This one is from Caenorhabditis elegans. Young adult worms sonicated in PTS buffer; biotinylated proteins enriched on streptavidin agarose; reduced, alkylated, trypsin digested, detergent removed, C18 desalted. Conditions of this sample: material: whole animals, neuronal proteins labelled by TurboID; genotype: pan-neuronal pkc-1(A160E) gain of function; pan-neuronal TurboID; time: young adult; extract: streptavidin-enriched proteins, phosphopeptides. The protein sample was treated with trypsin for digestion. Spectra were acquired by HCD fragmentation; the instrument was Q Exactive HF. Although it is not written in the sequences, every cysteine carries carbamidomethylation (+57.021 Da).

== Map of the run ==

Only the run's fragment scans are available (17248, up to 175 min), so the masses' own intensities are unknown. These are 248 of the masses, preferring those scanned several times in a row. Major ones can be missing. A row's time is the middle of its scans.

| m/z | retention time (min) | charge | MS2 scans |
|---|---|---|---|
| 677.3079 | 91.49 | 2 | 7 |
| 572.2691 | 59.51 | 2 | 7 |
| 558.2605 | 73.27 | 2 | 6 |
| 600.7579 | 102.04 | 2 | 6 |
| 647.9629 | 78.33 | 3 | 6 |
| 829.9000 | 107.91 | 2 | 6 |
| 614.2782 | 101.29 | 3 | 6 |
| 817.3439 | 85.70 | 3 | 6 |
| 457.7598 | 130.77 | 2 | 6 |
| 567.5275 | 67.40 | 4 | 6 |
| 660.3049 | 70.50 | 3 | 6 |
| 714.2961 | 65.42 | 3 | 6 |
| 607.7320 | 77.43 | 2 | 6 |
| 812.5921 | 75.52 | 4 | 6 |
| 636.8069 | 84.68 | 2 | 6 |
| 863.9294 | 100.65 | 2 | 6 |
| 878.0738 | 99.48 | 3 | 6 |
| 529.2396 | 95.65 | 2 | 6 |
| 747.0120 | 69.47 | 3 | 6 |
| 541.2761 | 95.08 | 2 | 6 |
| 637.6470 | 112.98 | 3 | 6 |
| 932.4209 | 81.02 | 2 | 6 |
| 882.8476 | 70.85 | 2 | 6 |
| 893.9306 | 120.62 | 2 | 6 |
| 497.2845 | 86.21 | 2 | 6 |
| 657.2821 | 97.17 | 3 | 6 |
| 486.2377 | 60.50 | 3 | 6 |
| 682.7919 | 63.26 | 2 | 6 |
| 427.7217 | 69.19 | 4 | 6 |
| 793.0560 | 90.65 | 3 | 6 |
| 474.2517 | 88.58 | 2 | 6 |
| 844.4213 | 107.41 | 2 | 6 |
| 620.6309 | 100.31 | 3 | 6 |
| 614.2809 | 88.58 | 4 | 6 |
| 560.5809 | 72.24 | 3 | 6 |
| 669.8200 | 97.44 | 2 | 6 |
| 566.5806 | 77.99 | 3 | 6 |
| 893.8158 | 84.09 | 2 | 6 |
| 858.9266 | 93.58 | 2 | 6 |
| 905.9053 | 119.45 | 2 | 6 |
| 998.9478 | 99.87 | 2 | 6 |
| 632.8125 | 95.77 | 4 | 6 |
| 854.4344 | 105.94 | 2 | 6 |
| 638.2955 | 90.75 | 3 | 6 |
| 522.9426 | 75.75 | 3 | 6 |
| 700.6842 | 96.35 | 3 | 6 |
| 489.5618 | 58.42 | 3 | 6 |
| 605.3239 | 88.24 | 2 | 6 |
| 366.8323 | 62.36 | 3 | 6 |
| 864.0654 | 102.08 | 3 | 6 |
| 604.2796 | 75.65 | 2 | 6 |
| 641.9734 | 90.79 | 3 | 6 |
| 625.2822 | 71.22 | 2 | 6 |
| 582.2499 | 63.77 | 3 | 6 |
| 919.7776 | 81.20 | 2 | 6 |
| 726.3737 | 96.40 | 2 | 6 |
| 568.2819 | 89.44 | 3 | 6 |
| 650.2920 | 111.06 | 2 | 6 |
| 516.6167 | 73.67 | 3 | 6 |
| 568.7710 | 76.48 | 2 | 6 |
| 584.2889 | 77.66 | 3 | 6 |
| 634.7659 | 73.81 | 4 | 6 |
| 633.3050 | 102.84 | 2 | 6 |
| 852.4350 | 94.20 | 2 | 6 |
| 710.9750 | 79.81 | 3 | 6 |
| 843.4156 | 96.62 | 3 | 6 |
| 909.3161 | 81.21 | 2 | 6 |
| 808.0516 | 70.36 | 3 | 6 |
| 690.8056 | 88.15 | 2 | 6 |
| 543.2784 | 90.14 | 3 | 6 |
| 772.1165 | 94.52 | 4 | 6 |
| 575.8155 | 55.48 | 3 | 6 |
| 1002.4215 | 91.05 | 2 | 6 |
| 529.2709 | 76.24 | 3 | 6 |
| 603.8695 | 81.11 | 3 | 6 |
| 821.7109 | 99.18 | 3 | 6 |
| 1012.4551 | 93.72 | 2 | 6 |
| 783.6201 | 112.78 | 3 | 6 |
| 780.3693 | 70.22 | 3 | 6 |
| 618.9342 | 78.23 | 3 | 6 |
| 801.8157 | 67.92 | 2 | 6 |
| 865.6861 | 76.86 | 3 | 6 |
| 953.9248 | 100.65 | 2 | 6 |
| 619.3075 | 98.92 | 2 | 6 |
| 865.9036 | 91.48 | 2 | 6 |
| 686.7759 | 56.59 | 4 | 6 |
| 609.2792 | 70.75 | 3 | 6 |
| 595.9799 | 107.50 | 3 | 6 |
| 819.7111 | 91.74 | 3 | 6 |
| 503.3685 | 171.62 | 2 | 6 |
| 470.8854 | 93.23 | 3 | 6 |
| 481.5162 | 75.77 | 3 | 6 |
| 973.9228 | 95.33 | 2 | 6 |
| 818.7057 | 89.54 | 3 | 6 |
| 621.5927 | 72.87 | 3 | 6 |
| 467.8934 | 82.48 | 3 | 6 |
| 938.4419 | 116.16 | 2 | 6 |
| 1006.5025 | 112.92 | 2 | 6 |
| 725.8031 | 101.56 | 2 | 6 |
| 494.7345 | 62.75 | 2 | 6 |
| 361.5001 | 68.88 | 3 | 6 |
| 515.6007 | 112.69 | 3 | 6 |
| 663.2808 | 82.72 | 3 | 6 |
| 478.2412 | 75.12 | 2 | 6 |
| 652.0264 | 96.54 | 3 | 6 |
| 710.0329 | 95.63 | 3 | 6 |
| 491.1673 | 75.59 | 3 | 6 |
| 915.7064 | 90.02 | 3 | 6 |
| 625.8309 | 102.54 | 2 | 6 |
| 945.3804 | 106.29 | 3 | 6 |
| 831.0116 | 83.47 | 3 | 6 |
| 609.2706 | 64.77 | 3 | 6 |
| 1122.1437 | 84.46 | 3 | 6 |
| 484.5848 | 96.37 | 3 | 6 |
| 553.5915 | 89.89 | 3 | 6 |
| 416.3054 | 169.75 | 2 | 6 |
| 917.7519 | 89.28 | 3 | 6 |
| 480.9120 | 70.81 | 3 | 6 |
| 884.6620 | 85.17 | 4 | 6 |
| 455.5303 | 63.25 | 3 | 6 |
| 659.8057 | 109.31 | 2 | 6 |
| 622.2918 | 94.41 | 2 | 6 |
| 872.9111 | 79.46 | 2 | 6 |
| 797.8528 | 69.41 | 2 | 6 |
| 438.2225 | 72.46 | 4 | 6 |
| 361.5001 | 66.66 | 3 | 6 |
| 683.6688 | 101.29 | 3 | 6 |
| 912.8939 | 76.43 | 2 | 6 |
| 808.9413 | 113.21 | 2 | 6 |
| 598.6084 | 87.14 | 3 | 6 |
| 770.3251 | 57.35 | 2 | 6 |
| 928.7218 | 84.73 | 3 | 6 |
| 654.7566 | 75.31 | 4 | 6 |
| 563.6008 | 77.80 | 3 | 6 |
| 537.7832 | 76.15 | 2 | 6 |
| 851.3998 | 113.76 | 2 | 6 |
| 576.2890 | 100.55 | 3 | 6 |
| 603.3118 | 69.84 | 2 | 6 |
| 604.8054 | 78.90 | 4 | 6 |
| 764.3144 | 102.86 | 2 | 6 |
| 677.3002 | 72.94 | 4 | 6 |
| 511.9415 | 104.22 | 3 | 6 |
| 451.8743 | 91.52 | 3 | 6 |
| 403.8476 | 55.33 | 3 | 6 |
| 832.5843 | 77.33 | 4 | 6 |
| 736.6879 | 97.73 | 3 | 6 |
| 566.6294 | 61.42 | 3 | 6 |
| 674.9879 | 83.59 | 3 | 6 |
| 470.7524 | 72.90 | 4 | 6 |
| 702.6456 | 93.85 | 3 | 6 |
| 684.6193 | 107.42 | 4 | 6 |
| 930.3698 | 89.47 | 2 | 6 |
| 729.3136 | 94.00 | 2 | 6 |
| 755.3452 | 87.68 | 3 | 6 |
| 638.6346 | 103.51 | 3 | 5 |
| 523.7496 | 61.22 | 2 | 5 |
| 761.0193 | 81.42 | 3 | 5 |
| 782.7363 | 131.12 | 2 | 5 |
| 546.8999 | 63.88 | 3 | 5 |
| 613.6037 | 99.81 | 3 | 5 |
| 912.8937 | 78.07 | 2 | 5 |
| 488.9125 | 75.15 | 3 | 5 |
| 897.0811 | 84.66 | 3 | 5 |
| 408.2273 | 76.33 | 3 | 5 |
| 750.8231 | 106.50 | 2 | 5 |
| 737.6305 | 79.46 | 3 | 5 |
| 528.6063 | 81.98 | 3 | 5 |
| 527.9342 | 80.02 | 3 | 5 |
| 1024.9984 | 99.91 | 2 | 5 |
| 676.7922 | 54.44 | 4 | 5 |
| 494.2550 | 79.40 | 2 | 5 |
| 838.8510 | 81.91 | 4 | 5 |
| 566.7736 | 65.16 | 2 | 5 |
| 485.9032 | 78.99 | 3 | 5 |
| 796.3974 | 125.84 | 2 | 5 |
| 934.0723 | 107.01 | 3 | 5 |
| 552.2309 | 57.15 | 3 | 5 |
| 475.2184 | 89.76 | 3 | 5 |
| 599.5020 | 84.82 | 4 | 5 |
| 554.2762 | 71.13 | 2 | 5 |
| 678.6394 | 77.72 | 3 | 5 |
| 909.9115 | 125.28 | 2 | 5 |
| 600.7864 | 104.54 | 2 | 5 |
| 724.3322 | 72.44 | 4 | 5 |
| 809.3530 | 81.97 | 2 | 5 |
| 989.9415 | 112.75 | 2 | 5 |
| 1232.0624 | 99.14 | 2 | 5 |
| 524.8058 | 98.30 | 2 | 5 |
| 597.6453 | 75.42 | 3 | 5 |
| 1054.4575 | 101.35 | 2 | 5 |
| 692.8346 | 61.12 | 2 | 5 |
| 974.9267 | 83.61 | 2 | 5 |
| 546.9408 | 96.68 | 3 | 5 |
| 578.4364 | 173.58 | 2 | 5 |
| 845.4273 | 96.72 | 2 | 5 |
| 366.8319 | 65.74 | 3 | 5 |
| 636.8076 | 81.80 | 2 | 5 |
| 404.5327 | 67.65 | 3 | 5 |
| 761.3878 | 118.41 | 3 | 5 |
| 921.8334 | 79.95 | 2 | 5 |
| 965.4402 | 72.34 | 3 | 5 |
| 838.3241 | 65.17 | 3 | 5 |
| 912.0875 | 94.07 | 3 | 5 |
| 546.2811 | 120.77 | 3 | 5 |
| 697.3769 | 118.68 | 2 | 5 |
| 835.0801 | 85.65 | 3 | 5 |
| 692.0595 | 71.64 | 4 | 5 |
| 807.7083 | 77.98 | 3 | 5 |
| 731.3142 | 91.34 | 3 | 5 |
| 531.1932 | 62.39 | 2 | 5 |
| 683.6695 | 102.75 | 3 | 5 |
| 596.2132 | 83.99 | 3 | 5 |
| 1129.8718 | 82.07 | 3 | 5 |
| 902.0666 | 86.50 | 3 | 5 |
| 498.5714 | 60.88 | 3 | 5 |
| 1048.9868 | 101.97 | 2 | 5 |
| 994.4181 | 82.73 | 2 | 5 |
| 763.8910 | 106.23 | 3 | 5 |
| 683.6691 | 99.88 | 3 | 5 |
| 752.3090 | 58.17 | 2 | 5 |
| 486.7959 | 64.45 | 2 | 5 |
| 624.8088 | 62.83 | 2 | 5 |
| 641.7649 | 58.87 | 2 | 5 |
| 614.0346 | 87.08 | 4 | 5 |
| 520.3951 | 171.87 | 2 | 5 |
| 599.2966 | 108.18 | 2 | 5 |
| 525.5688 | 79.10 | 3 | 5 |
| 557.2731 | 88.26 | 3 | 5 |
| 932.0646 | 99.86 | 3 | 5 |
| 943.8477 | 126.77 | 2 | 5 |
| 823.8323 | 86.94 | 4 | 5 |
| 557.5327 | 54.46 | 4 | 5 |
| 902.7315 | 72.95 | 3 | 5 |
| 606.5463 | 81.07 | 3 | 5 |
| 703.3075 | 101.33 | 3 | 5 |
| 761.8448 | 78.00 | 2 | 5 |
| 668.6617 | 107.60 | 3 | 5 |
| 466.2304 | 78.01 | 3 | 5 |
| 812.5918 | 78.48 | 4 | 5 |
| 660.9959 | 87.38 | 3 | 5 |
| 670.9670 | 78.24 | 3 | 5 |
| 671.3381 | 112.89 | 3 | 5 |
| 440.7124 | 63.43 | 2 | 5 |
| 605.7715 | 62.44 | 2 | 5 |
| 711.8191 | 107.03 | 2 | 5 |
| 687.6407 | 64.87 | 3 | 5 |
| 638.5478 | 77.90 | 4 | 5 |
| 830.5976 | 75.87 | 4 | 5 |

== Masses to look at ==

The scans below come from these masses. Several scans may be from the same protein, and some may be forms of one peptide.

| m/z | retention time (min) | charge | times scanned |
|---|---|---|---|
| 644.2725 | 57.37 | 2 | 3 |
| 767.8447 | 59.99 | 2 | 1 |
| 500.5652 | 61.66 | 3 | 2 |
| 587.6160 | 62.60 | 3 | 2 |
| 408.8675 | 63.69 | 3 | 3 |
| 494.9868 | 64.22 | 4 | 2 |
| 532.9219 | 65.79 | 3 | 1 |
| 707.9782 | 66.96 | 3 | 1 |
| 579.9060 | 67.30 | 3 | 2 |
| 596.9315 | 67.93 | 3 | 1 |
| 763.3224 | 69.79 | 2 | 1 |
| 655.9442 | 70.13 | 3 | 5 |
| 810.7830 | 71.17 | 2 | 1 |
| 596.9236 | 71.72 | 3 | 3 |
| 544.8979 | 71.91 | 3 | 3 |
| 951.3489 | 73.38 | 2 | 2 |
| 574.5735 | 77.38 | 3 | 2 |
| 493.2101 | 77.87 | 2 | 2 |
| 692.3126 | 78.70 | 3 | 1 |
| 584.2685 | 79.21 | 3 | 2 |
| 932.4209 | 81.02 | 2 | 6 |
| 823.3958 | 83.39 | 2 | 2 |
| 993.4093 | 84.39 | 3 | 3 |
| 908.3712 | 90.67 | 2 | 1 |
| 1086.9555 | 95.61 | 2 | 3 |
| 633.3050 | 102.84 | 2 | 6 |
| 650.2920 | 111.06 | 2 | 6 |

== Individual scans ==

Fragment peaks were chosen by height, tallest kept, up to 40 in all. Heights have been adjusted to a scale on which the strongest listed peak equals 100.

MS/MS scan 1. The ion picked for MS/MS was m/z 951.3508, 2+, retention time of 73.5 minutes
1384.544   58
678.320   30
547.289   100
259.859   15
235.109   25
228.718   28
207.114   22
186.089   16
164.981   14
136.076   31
First choice: YAGQYS[Phospho]DDEDMPTSSR (probable, 85%)
Protein: RNA polymerase-associated protein LEO1 (leo-1, Q17431)
Peak identities:
136.076 immonium Y
186.089 int GQ
207.114 a2
235.109 b2
547.289 y5
678.320 y6
1384.544 y12-H3PO4

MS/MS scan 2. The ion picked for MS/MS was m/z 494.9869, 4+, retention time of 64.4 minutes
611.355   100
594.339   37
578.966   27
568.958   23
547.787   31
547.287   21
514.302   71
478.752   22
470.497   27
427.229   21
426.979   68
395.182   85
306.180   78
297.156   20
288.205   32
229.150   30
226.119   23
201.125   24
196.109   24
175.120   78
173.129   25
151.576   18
First choice: SSSKES[Phospho]VVHCGKPPLER (outside chance, 25%); alternatively SSS[Phospho]KESVVHCGKPPLER (outside chance, 20%); alternatively SS[Phospho]SKESVVHCGKPPLER (outside chance, 20%); alternatively S[Phospho]SSKESVVHCGKPPLER (outside chance, 20%)
Protein: Copine family protein 2 (cpna-2, Q09221)
Peak identities (top candidate):
175.120 y1
306.180 y5^2+
470.497 p-H3PO4^4+
478.752 y8^2+
514.302 y4
547.287 y9^2+
611.355 y5

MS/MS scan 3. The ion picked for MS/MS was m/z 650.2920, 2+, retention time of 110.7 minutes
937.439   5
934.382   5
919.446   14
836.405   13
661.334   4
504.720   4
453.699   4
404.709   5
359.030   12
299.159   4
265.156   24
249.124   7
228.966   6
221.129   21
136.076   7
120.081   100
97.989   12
First choice: RKS[Phospho]DGYFTFV (uncertain, 60%)
Protein: Innexin (inx-1, Q17394), if the peptide is right
Peak identities:
120.081 immonium F
136.076 immonium Y
221.129 int FT-CO
249.124 int FT
265.156 y2
836.405 b7-H3PO4
934.382 b7
937.439 b8-H3PO4

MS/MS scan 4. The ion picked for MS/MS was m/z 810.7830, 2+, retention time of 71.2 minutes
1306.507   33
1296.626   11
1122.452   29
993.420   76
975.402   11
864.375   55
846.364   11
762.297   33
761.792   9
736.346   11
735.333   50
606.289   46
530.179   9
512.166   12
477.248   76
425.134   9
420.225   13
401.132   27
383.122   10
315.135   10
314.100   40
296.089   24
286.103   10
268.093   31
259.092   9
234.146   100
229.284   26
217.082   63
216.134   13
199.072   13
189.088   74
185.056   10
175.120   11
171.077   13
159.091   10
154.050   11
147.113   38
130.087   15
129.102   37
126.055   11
First choice: SES[Phospho]DEEEEEGWSK (secure, 98%)
Protein: GYF domain-containing protein gyf-1 (gyf-1, Q09237)
Peak identities:
129.102 y1-H2O
130.087 y1-NH3
147.113 y1
159.091 immonium W
189.088 a2
199.072 b2-H2O
216.134 y2-H2O
217.082 b2
234.146 y2
259.092 int EE
286.103 b3-H3PO4
401.132 b4-H3PO4
420.225 y3
477.248 y4
530.179 b5-H3PO4
606.289 y5
735.333 y6
761.792 p-H3PO4^2+
846.364 y7-H2O
864.375 y7
975.402 y8-H2O
993.420 y8
1122.452 y9
1306.507 y11-H3PO4

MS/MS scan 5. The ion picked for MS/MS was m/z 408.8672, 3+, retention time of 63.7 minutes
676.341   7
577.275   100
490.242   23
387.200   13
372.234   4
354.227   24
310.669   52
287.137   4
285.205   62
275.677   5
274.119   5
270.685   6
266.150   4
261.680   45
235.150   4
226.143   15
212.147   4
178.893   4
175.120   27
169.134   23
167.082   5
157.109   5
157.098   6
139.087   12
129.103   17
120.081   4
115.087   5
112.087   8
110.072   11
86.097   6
First choice: RKS[Phospho]PVSWER (secure, 99%)
Protein: Coiled-coil domain-containing protein 146 (CELE_T06G6.3, O18051)
Peak identities:
112.087 immonium R-NH3
157.109 y1-H2O
175.120 y1
226.143 b4-H3PO4^2+
274.119 int SW
275.677 b5-H3PO4^2+
285.205 b2
287.137 y2-NH3
354.227 b3-H3PO4
387.200 y6^2+
490.242 y3
577.275 y4
676.341 y5

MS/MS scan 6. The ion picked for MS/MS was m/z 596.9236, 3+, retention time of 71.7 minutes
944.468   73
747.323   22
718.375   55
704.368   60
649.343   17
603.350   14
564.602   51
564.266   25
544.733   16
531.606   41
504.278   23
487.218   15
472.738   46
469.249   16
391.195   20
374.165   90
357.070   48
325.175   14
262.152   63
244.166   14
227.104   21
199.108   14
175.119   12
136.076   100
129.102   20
First choice: KDRS[Phospho]PT[Phospho]PEDVIESR (secure, 99%)
Protein: Nipped-B-like protein scc-2 (scc-2, Q95XZ5)
Peak identities:
175.119 y1
227.104 b2-NH3
262.152 y2
374.165 y3-NH3
391.195 y3
469.249 b4-H3PO4
472.738 y8^2+
504.278 y4
564.266 p-H3PO4^3+
603.350 y5
718.375 y6
747.323 b6-H3PO4
944.468 y8

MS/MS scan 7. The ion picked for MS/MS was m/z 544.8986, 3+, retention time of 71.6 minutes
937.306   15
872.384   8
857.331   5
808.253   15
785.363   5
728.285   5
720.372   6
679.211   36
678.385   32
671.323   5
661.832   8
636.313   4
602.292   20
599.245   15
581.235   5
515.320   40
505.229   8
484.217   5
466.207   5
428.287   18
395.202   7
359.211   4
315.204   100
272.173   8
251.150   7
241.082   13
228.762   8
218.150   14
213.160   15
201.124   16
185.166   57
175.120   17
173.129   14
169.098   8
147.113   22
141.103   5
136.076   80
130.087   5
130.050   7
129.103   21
First choice: ERS[Phospho]EDEEYSLPAK (secure, 99%)
Protein: K Homology domain-containing protein (fubl-1, Q17935)
Peak identities:
129.103 y1-H2O
130.087 y1-NH3
136.076 immonium Y
141.103 int PA-CO
147.113 y1
169.098 int PA
201.124 y2-NH3
218.150 y2
315.204 y3
428.287 y4
484.217 b4-H3PO4
515.320 y5
599.245 b5-H3PO4
678.385 y6
679.211 b5-H2O
728.285 b6-H3PO4
808.253 b6-H2O
857.331 b7-H3PO4

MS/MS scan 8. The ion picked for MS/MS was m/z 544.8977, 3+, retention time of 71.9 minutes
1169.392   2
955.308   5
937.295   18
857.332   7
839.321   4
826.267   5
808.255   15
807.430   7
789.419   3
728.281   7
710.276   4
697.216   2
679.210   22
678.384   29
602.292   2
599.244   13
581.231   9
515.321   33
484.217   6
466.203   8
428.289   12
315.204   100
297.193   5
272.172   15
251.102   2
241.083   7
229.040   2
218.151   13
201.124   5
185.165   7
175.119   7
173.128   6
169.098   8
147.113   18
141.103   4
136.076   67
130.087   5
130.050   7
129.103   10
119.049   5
Same precursor as scan 7 and at about the same time. Recurring here: scan 7's y1, y2, y3, y4, y5 and y6.
First choice: ERS[Phospho]EDEEYSLPAK (secure, 99%)
Protein: K Homology domain-containing protein (fubl-1, Q17935)
Peak identities:
129.103 y1-H2O
130.087 y1-NH3
136.076 immonium Y
141.103 int PA-CO
147.113 y1
169.098 int PA
201.124 y2-NH3
218.151 y2
251.102 int YS
297.193 y3-H2O
315.204 y3
428.289 y4
484.217 b4-H3PO4
515.321 y5
599.244 b5-H3PO4
678.384 y6
679.210 b5-H2O
697.216 b5
728.281 b6-H3PO4
789.419 y7-H2O
807.430 y7
808.255 b6-H2O
826.267 b6
857.332 b7-H3PO4
937.295 b7-H2O
955.308 b7

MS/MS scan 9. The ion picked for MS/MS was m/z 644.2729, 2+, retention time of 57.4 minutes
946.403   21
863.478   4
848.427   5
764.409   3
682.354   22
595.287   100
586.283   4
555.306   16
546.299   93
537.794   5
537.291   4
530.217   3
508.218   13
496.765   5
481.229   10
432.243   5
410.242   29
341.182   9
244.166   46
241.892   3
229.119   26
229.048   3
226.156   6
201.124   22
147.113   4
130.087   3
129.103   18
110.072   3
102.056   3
First choice: VEVERS[Phospho]PS[Phospho]PK (probable, 90%)
Protein: Histone-lysine N-methyltransferase (met-1, A4LBC2)
Peak identities:
102.056 immonium E
129.103 y1-H2O
130.087 y1-NH3
147.113 y1
201.124 a2
226.156 y2-H2O
229.119 b2
244.166 y2
410.242 y4-H3PO4
481.229 y8-H3PO4^2+
508.218 y4
530.217 y8^2+
595.287 p-H3PO4^2+
682.354 b6-H3PO4
946.403 b8-H3PO4

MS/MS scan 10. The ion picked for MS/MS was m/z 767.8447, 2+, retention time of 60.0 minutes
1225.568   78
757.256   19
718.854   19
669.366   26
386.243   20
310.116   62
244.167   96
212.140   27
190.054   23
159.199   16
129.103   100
First choice: KT[Phospho]PEDTNPADAAPK (probable, 90%)
Protein: PolyA-specific ribonuclease subunit panl-2 (panl-2, P53015)
Peak identities:
129.103 y1-H2O
212.140 b2-H3PO4
244.167 y2
310.116 b2
386.243 y4
669.366 y7
718.854 p-H3PO4^2+
1225.568 y12

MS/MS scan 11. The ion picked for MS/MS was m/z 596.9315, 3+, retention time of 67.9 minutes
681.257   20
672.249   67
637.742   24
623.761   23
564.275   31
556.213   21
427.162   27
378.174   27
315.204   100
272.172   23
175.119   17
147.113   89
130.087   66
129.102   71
First choice: RERS[Phospho]EDEEYSLPAK (probable, 90%)
Protein: K Homology domain-containing protein (fubl-1, Q17935)
Peak identities:
129.102 y1-H2O
130.087 y1-NH3
147.113 y1
315.204 y3
378.174 b6-H3PO4^2+
427.162 b6^2+
556.213 b8^2+
564.275 p-H3PO4^3+
637.742 b9^2+
672.249 b10-H2O^2+
681.257 b10^2+

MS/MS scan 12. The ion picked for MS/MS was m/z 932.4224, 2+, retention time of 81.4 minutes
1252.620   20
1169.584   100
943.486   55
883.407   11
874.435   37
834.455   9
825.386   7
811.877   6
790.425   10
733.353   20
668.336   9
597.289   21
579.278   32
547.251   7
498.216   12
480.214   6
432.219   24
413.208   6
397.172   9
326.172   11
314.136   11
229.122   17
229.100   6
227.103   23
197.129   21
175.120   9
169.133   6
First choice: VPESTT[Phospho]PEPLSVDQER (probable, 95%)
Protein: Dynein heavy chain 1, axonemal (CELE_Y77E11A.7, U4PEX3)
Peak identities:
169.133 a2
175.120 y1
197.129 b2
227.103 int PE
314.136 int PES
326.172 b3
413.208 b4
432.219 y3
547.251 y4
597.289 b6-H3PO4
733.353 y6
943.486 y8
1169.584 y10
1252.620 y11-H3PO4

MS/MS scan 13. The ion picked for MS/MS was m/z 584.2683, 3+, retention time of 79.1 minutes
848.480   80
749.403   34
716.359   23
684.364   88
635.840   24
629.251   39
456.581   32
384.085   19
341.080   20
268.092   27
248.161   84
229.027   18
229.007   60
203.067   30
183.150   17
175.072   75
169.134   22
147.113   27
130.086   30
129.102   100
First choice: DST[Phospho]PDGHIVDSSVITK (probable, 85%); alternatively DS[Phospho]TPDGHIVDSSVITK (outside chance, 5%)
Protein: Protein hsr-9 (hsr-9, Q7JKP6)
Peak identities (top candidate):
129.102 y1-H2O
130.086 y1-NH3
147.113 y1
175.072 a2
203.067 b2
248.161 y2
384.085 b3
456.581 y13^3+
635.840 y12^2+
684.364 y13^2+
749.403 y7
848.480 y8

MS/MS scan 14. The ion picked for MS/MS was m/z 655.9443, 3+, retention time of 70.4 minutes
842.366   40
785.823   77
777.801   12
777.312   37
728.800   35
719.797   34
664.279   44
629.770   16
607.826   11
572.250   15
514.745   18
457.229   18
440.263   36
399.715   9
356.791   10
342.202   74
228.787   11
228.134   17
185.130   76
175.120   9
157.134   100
First choice: AILNES[Phospho]DDDDDSRPAPR (secure, 99%)
Protein: RNA polymerase-associated protein LEO1 (leo-1, Q17431)
Peak identities:
157.134 a2
175.120 y1
185.130 b2
228.134 int LN
342.202 y6^2+
399.715 y7^2+
440.263 y4
457.229 y8^2+
514.745 y9^2+
572.250 y10^2+
629.770 y11^2+
664.279 y12-H3PO4^2+
728.800 y13-H3PO4^2+
777.801 y13^2+
785.823 y14-H3PO4^2+
842.366 y15-H3PO4^2+

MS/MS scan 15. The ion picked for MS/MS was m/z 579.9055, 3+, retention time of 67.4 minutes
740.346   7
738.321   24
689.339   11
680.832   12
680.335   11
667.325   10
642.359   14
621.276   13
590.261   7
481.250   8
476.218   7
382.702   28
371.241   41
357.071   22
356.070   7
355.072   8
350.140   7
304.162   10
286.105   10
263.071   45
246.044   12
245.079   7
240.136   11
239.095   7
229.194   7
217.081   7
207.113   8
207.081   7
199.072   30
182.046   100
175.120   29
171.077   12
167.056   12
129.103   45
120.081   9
First choice: DM[Oxidation]SFDEEKTTS[Phospho]PVR (favoured, 70%); alternatively DM[Oxidation]SFDEEKT[Phospho]TSPVR (outside chance, 10%); alternatively DM[Oxidation]SFDEEKTT[Phospho]SPVR (outside chance, 10%)
Protein: Flocculation protein FLO11-like (CELE_F28E10.1, U4PAK4)
Peak identities (top candidate):
120.081 immonium F
175.120 y1
199.072 b2-CH4SO
263.071 b2
286.105 b3-CH4SO
371.241 y3
621.276 y10^2+
642.359 y6-H3PO4
689.339 y12-H3PO4^2+
738.321 y12^2+
740.346 y6

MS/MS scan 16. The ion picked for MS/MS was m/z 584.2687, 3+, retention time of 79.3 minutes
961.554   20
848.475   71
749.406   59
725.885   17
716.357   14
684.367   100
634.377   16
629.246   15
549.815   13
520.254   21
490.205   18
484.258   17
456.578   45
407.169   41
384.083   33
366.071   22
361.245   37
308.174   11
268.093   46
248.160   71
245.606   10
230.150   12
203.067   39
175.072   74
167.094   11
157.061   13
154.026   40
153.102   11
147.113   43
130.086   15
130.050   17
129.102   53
Same precursor as scan 13 and at about the same time. Shared peaks include scan 13's b2, b3, y1, y2, y7, y8, y13^2+ and y13^3+.
First choice: DST[Phospho]PDGHIVDSSVITK (secure, 98%)
Protein: Protein hsr-9 (hsr-9, Q7JKP6)
Peak identities:
129.102 y1-H2O
130.086 y1-NH3
147.113 y1
175.072 a2
203.067 b2
230.150 y2-H2O
248.160 y2
308.174 int GHI
361.245 y3
366.071 b3-H2O
384.083 b3
407.169 int PDGH
456.578 y13^3+
520.254 int PDGHI
549.815 y10^2+
634.377 y6
684.367 y13^2+
725.885 y14-H3PO4^2+
749.406 y7
848.475 y8
961.554 y9

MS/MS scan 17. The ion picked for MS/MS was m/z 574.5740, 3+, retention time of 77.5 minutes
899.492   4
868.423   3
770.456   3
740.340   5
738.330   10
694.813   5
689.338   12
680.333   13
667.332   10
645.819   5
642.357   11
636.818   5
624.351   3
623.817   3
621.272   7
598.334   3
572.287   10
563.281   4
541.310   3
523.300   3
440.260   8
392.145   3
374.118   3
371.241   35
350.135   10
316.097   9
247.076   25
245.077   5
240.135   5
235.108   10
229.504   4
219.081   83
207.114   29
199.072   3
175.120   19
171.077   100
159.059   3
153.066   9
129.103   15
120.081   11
First choice: DMSFDEEKTTS[Phospho]PVR (probable, 95%)
Protein: Flocculation protein FLO11-like (CELE_F28E10.1, U4PAK4)
Peak identities:
120.081 immonium F
175.120 y1
207.114 int SF-CO
219.081 a2
235.108 int SF
245.077 int DE
247.076 b2
316.097 b3-H2O
350.135 int SFD
371.241 y3
374.118 int DEE
392.145 int FDE
440.260 y4-H3PO4
541.310 y5-H3PO4
572.287 y10-H3PO4^2+
621.272 y10^2+
642.357 y6-H3PO4
645.819 y11-H3PO4^2+
689.338 y12-H3PO4^2+
694.813 y11^2+
738.330 y12^2+
740.340 y6
770.456 y7-H3PO4
868.423 y7
899.492 y8-H3PO4

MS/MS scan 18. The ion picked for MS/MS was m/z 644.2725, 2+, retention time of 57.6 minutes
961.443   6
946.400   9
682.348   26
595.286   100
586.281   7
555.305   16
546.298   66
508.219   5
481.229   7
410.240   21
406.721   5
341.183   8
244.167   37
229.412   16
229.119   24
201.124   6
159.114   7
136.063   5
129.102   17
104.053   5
The same precursor as scan 9 and at about the same time. Shared peaks include scan 9's b2, y2 and y4.
First choice: VEVERS[Phospho]PS[Phospho]PK (probable, 90%)
Protein: Histone-lysine N-methyltransferase (met-1, A4LBC2)
Peak identities:
129.102 y1-H2O
201.124 a2
229.119 b2
244.167 y2
410.240 y4-H3PO4
481.229 y8-H3PO4^2+
508.219 y4
595.286 p-H3PO4^2+
682.348 b6-H3PO4
946.400 b8-H3PO4
961.443 y8-H3PO4

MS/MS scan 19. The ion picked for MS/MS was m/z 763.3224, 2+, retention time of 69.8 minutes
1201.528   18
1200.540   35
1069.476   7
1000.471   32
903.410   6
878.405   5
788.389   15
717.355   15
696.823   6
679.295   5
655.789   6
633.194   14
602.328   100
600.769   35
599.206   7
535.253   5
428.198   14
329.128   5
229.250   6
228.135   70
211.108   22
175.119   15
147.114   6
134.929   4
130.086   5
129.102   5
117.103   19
First choice: VQMS[Phospho]PDADPSSGVR (secure, 99%)
Protein: K Homology domain-containing protein (fubl-1, Q17935)
Peak identities:
175.119 y1
211.108 b2-NH3
228.135 b2
428.198 b4-H3PO4
535.253 y11-H3PO4^2+
600.769 y12-H3PO4^2+
602.328 y6
717.355 y7
788.389 y8
903.410 y9
1000.471 y10
1200.540 y12-H3PO4

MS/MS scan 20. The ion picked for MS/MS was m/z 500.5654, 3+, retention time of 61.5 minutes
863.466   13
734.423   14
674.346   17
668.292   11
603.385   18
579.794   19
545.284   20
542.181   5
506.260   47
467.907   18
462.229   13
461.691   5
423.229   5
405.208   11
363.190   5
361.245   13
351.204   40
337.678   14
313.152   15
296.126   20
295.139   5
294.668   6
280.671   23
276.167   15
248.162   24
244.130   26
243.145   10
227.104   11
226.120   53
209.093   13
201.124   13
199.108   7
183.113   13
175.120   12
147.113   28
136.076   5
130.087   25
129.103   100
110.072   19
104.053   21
First choice: DKS[Phospho]PEEMNKITK (secure, 99%)
Protein: Flocculation protein FLO11-like (CELE_F28E10.1, U4PAK4)
Peak identities:
104.053 immonium M
129.103 y1-H2O
130.087 y1-NH3
147.113 y1
226.120 b2-H2O
227.104 b2-NH3
243.145 int NK
244.130 b2
248.162 y2
313.152 b3-H3PO4
361.245 y3
423.229 y7-H2O^2+
467.907 p-H3PO4^3+
545.284 y9^2+
579.794 y10-H3PO4^2+
603.385 y5
668.292 b6-H3PO4
734.423 y6
863.466 y7

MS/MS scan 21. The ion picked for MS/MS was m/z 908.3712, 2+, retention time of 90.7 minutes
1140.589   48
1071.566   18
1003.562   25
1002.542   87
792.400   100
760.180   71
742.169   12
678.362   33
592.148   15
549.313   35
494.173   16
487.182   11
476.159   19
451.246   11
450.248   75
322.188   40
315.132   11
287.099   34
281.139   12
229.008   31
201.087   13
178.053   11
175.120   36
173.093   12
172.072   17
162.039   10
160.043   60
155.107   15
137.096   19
First choice: AENGDCS[Phospho]PINEVQFR (secure, 99%)
Protein: Receptor-type guanylate cyclase gcy-28 (gcy-28, Q86GV3)
Peak identities:
172.072 int NG
173.093 a2
175.120 y1
201.087 b2
287.099 int NGD
315.132 b3
322.188 y2
450.248 y3
487.182 b5
549.313 y4
678.362 y5
792.400 y6
1002.542 y8
1071.566 y9-H3PO4

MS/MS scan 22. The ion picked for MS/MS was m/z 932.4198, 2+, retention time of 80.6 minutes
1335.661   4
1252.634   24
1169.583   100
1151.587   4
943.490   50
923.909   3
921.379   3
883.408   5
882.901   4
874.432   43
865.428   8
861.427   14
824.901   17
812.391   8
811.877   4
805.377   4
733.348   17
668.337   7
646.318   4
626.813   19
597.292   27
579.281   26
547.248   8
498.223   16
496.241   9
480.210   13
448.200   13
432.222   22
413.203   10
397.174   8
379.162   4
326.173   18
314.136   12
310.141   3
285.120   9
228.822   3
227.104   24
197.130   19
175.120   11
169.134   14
The same precursor as scan 12. Shared peaks include that scan's b3, b4, y1, y3, y4, y6, y8 and y10.
First choice: VPESTT[Phospho]PEPLSVDQER (secure, 98%)
Protein: Dynein heavy chain 1, axonemal (CELE_Y77E11A.7, U4PEX3)
Peak identities:
169.134 a2
175.120 y1
197.130 b2
227.104 int PE
314.136 int PES
326.173 b3
413.203 b4
432.222 y3
496.241 b5-H2O
547.248 y4
597.292 b6-H3PO4
626.813 y11-H3PO4^2+
646.318 y5
733.348 y6
882.901 y15^2+
883.408 y15^2+ 13C
923.909 p-NH3^2+
943.490 y8
1151.587 y10-H2O
1169.583 y10
1252.634 y11-H3PO4

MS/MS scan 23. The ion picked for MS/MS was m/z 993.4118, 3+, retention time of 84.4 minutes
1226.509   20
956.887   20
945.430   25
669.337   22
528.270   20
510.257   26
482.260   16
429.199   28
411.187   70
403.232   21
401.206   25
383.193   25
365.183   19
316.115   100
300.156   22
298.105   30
First choice: EGEIVLAGSNPSAEEGAEDDGS[Phospho]DEHVER (outside chance, 25%); alternatively EGEIVLAGSNPS[Phospho]AEEGAEDDGSDEHVER (outside chance, 20%); alternatively EGEIVLAGS[Phospho]NPSAEEGAEDDGSDEHVER (outside chance, 15%)
Protein: Translationally-controlled tumor protein homolog (tct-1, Q93573), if the peptide is right
Peak identities (top candidate):
298.105 b3-H2O
300.156 int GEI
316.115 b3
401.206 a4
403.232 y3
411.187 b4-H2O
429.199 b4
510.257 b5-H2O
528.270 b5
669.337 y5

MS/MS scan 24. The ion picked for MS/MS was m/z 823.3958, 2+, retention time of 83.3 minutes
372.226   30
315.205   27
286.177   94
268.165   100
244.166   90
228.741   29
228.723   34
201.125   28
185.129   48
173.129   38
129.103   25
First choice: IATVT[Phospho]TSNSAFTGAPK (outside chance, 30%); alternatively IATVTTS[Phospho]NSAFTGAPK (outside chance, 25%); alternatively IATVTTSNS[Phospho]AFTGAPK (outside chance, 20%); alternatively IATVTT[Phospho]SNSAFTGAPK (outside chance, 10%)
Protein: GYF domain-containing protein gyf-1 (gyf-1, Q09237)
Peak identities (top candidate):
129.103 y1-H2O
173.129 int TV-CO
185.129 b2
201.125 int TV
244.166 y2
268.165 b3-H2O
286.177 b3
315.205 y3
372.226 y4

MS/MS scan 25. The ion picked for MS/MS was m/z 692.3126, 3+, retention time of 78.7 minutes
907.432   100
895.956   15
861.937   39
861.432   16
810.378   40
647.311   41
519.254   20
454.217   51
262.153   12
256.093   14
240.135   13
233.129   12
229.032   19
First choice: DAS[Phospho]PIRPSYTPYQQESR (probable, 90%)
Protein: Intermediate filament protein ifp-1 (ifp-1, Q09501)
Peak identities:
256.093 b3-H3PO4
262.153 y2
454.217 y7^2+
519.254 y4
647.311 y5
810.378 y6
861.432 y14^2+
895.956 y15-H3PO4^2+
907.432 y7

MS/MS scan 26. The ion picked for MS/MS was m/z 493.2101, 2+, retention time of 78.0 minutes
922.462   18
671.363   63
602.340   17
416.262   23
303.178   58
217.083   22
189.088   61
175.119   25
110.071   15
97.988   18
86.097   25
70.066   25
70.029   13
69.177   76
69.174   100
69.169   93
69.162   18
First choice: SES[Phospho]WIQR (probable, 95%)
Protein: GYF domain-containing protein gyf-1 (gyf-1, Q09237)
Peak identities:
86.097 immonium L/I
175.119 y1
189.088 a2
217.083 b2
303.178 y2
416.262 y3
602.340 y4
671.363 y5-H3PO4

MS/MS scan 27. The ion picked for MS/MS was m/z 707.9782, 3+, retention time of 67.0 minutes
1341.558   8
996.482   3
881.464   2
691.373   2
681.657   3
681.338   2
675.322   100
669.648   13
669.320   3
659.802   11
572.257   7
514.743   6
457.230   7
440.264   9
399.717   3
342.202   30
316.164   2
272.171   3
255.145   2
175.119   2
Relative to scan 14, the neutral mass is about 156.10 Da heavier. Shared peaks include that scan's y1, y4, y6^2+, y7^2+, y8^2+, y9^2+ and y10^2+.
First choice: RAILNES[Phospho]DDDDDSRPAPR (probable, 90%)
Protein: RNA polymerase-associated protein LEO1 (leo-1, Q17431)
Peak identities:
175.119 y1
255.145 y2-NH3
272.171 y2
342.202 y6^2+
399.717 y7^2+
440.264 y4
457.230 y8^2+
514.743 y9^2+
572.257 y10^2+
675.322 p-H3PO4^3+
996.482 b9-H3PO4
1341.558 b12-H3PO4

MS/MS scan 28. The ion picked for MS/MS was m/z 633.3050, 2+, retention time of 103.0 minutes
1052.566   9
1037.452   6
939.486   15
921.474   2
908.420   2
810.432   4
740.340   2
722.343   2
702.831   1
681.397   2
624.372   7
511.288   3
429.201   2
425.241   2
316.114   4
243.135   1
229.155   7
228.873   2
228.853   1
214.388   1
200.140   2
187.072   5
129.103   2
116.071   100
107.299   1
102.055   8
First choice: AKS[Phospho]IELGEELP (secure, 99%)
Protein: Heavy metal tolerance factor 1 (hmt-1, G5EFD4)
Peak identities:
102.055 immonium E
116.071 y1
187.072 int GE
200.140 b2
229.155 y2
243.135 int IE
316.114 int GEE
429.201 int ELGE
511.288 b5-H3PO4
624.372 b6-H3PO4
681.397 b7-H3PO4
722.343 b6
810.432 b8-H3PO4
908.420 b8
939.486 b9-H3PO4
1037.452 b9
1052.566 b10-H3PO4

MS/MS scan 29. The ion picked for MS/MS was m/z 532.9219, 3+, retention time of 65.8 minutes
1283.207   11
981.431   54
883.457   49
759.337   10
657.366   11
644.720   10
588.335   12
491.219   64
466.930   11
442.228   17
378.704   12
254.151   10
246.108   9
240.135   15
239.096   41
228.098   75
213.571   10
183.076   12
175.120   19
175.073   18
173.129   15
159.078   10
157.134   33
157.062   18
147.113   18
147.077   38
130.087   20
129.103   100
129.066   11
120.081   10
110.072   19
First choice: SSALGTVPES[Phospho]PSEKK (probable, 85%)
Protein: PolyA-specific ribonuclease subunit panl-2 (panl-2, P53015)
Peak identities:
129.103 y1-H2O
130.087 y1-NH3
147.077 a2
147.113 y1
157.062 b2-H2O
159.078 int SA
175.073 b2
228.098 b3-H2O
246.108 b3
442.228 y8-H3PO4^2+
491.219 y8^2+
588.335 y5
657.366 y6-H3PO4
883.457 y8-H3PO4
981.431 y8

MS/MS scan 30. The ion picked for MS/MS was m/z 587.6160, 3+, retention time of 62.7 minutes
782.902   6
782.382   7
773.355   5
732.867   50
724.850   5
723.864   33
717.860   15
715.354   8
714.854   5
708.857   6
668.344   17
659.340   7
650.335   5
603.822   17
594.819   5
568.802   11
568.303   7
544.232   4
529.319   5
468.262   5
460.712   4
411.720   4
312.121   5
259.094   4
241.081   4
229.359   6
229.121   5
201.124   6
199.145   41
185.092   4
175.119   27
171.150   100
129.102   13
First choice: VVEEAAEIHSS[Phospho]PTRR (favoured, 80%); alternatively VVEEAAEIHS[Phospho]SPTRR (outside chance, 15%)
Protein: FMP27/BLTP2/Hobbit GFWDK motif-containing RBG unit domain-containing protein (bltp-2, O62191)
Peak identities (top candidate):
171.150 a2
175.119 y1
199.145 b2
201.124 int VE-CO
229.121 int VE
241.081 int EE-H2O
259.094 int EE
411.720 y7-H3PO4^2+
460.712 y7^2+
468.262 y8-H3PO4^2+
529.319 y4
568.303 y10-H3PO4^2+
603.822 y11-H3PO4^2+
668.344 y12-H3PO4^2+
732.867 y13-H3PO4^2+
782.382 y14-H3PO4^2+

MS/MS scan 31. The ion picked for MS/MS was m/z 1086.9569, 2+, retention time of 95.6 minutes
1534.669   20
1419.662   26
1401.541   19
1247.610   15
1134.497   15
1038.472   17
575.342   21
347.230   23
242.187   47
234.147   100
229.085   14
First choice: IGTAS[Phospho]EDGDIDDDDVEVIKS (uncertain, 45%); alternatively IGT[Phospho]ASEDGDIDDDDVEVIKS (uncertain, 45%)
Protein: Heme transporter hrg-4 (hrg-4, Q20106)
Peak identities (top candidate):
234.147 y2
242.187 int IK
347.230 y3
575.342 y5
1134.497 y10
1247.610 y11
1401.541 b14-H3PO4
1419.662 y13
1534.669 y14

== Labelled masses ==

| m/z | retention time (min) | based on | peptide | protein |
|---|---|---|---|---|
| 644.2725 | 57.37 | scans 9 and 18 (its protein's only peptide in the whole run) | VEVERS[Phospho]PS[Phospho]PK | met-1 (rests on one peptide) |
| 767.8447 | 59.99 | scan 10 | KT[Phospho]PEDTNPADAAPK | panl-2 |
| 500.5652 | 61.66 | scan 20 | DKS[Phospho]PEEMNKITK | Flocculation protein FLO11-like (U4PAK4) |
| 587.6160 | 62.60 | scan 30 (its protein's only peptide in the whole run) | VVEEAAEIHSS[Phospho]PTRR (site uncertain) | bltp-2 (rests on one peptide) |
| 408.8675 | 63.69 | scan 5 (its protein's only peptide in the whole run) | RKS[Phospho]PVSWER | Coiled-coil domain-containing protein 146 (O18051) (rests on one peptide) |
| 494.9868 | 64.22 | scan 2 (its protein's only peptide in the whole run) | SSSKES[Phospho]VVHCGKPPLER (site uncertain) | cpna-2 (rests on one peptide) |
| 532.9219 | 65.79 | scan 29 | SSALGTVPES[Phospho]PSEKK | panl-2 |
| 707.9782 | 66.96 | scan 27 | RAILNES[Phospho]DDDDDSRPAPR | leo-1 |
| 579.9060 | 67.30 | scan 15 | DM[Oxidation]SFDEEKTTS[Phospho]PVR (site uncertain) | Flocculation protein FLO11-like (U4PAK4) |
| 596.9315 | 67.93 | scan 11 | RERS[Phospho]EDEEYSLPAK | fubl-1 |
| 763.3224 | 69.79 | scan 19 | VQMS[Phospho]PDADPSSGVR | fubl-1 |
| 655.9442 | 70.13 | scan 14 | AILNES[Phospho]DDDDDSRPAPR | leo-1 |
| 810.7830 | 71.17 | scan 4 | SES[Phospho]DEEEEEGWSK | gyf-1 |
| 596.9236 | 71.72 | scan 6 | KDRS[Phospho]PT[Phospho]PEDVIESR | scc-2 |
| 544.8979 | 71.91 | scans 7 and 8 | ERS[Phospho]EDEEYSLPAK | fubl-1 |
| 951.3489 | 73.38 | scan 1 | YAGQYS[Phospho]DDEDMPTSSR | leo-1 |
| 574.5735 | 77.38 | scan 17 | DMSFDEEKTTS[Phospho]PVR | Flocculation protein FLO11-like (U4PAK4) |
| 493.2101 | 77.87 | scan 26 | SES[Phospho]WIQR | gyf-1 |
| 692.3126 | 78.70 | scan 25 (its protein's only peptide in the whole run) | DAS[Phospho]PIRPSYTPYQQESR | ifp-1 (rests on one peptide) |
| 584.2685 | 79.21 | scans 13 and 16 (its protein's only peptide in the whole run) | DST[Phospho]PDGHIVDSSVITK | hsr-9 (rests on one peptide) |
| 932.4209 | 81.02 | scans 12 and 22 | VPESTT[Phospho]PEPLSVDQER | Dynein heavy chain 1, axonemal (U4PEX3) |
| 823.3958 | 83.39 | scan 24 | IATVT[Phospho]TSNSAFTGAPK (site uncertain) | gyf-1 |
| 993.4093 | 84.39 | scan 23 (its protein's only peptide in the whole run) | EGEIVLAGSNPSAEEGAEDDGS[Phospho]DEHVER (only a guess) | tct-1, if the peptide is right (rests on one peptide) |
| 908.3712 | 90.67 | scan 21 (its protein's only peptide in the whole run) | AENGDCS[Phospho]PINEVQFR | gcy-28 (rests on one peptide) |
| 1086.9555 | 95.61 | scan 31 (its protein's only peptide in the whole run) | IGTAS[Phospho]EDGDIDDDDVEVIKS (site uncertain) | hrg-4 (rests on one peptide) |
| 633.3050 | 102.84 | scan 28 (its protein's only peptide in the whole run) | AKS[Phospho]IELGEELP | hmt-1 (rests on one peptide) |
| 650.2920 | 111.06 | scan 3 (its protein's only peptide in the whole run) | RKS[Phospho]DGYFTFV (uncertain) | inx-1, if the peptide is right (rests on one peptide) |

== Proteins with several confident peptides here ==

- Scans 1, 14 and 27: 3 peptides of RNA polymerase-associated protein LEO1 (leo-1, Q17431). These scans cover residues 41-58 and 359-374 of its 430 residues.
- Scans 4, 24 and 26: 3 peptides of GYF domain-containing protein gyf-1 (gyf-1, Q09237). These scans cover residues 293-305, 329-335 and 769-784 of its 1106 residues.
- Scans 7, 8, 11 and 19: 3 peptides of K Homology domain-containing protein (fubl-1, Q17935). These scans cover residues 17-30 and 81-94 of its 589 residues.
- Scans 10 and 29: 2 peptides of PolyA-specific ribonuclease subunit panl-2 (panl-2, P53015). These scans cover residues 706-720 and 1116-1129 of its 1131 residues.
- Scans 15, 17 and 20: 2 peptides of Flocculation protein FLO11-like (CELE_F28E10.1, U4PAK4). These scans cover residues 511-522 and 778-791 of its 1295 residues.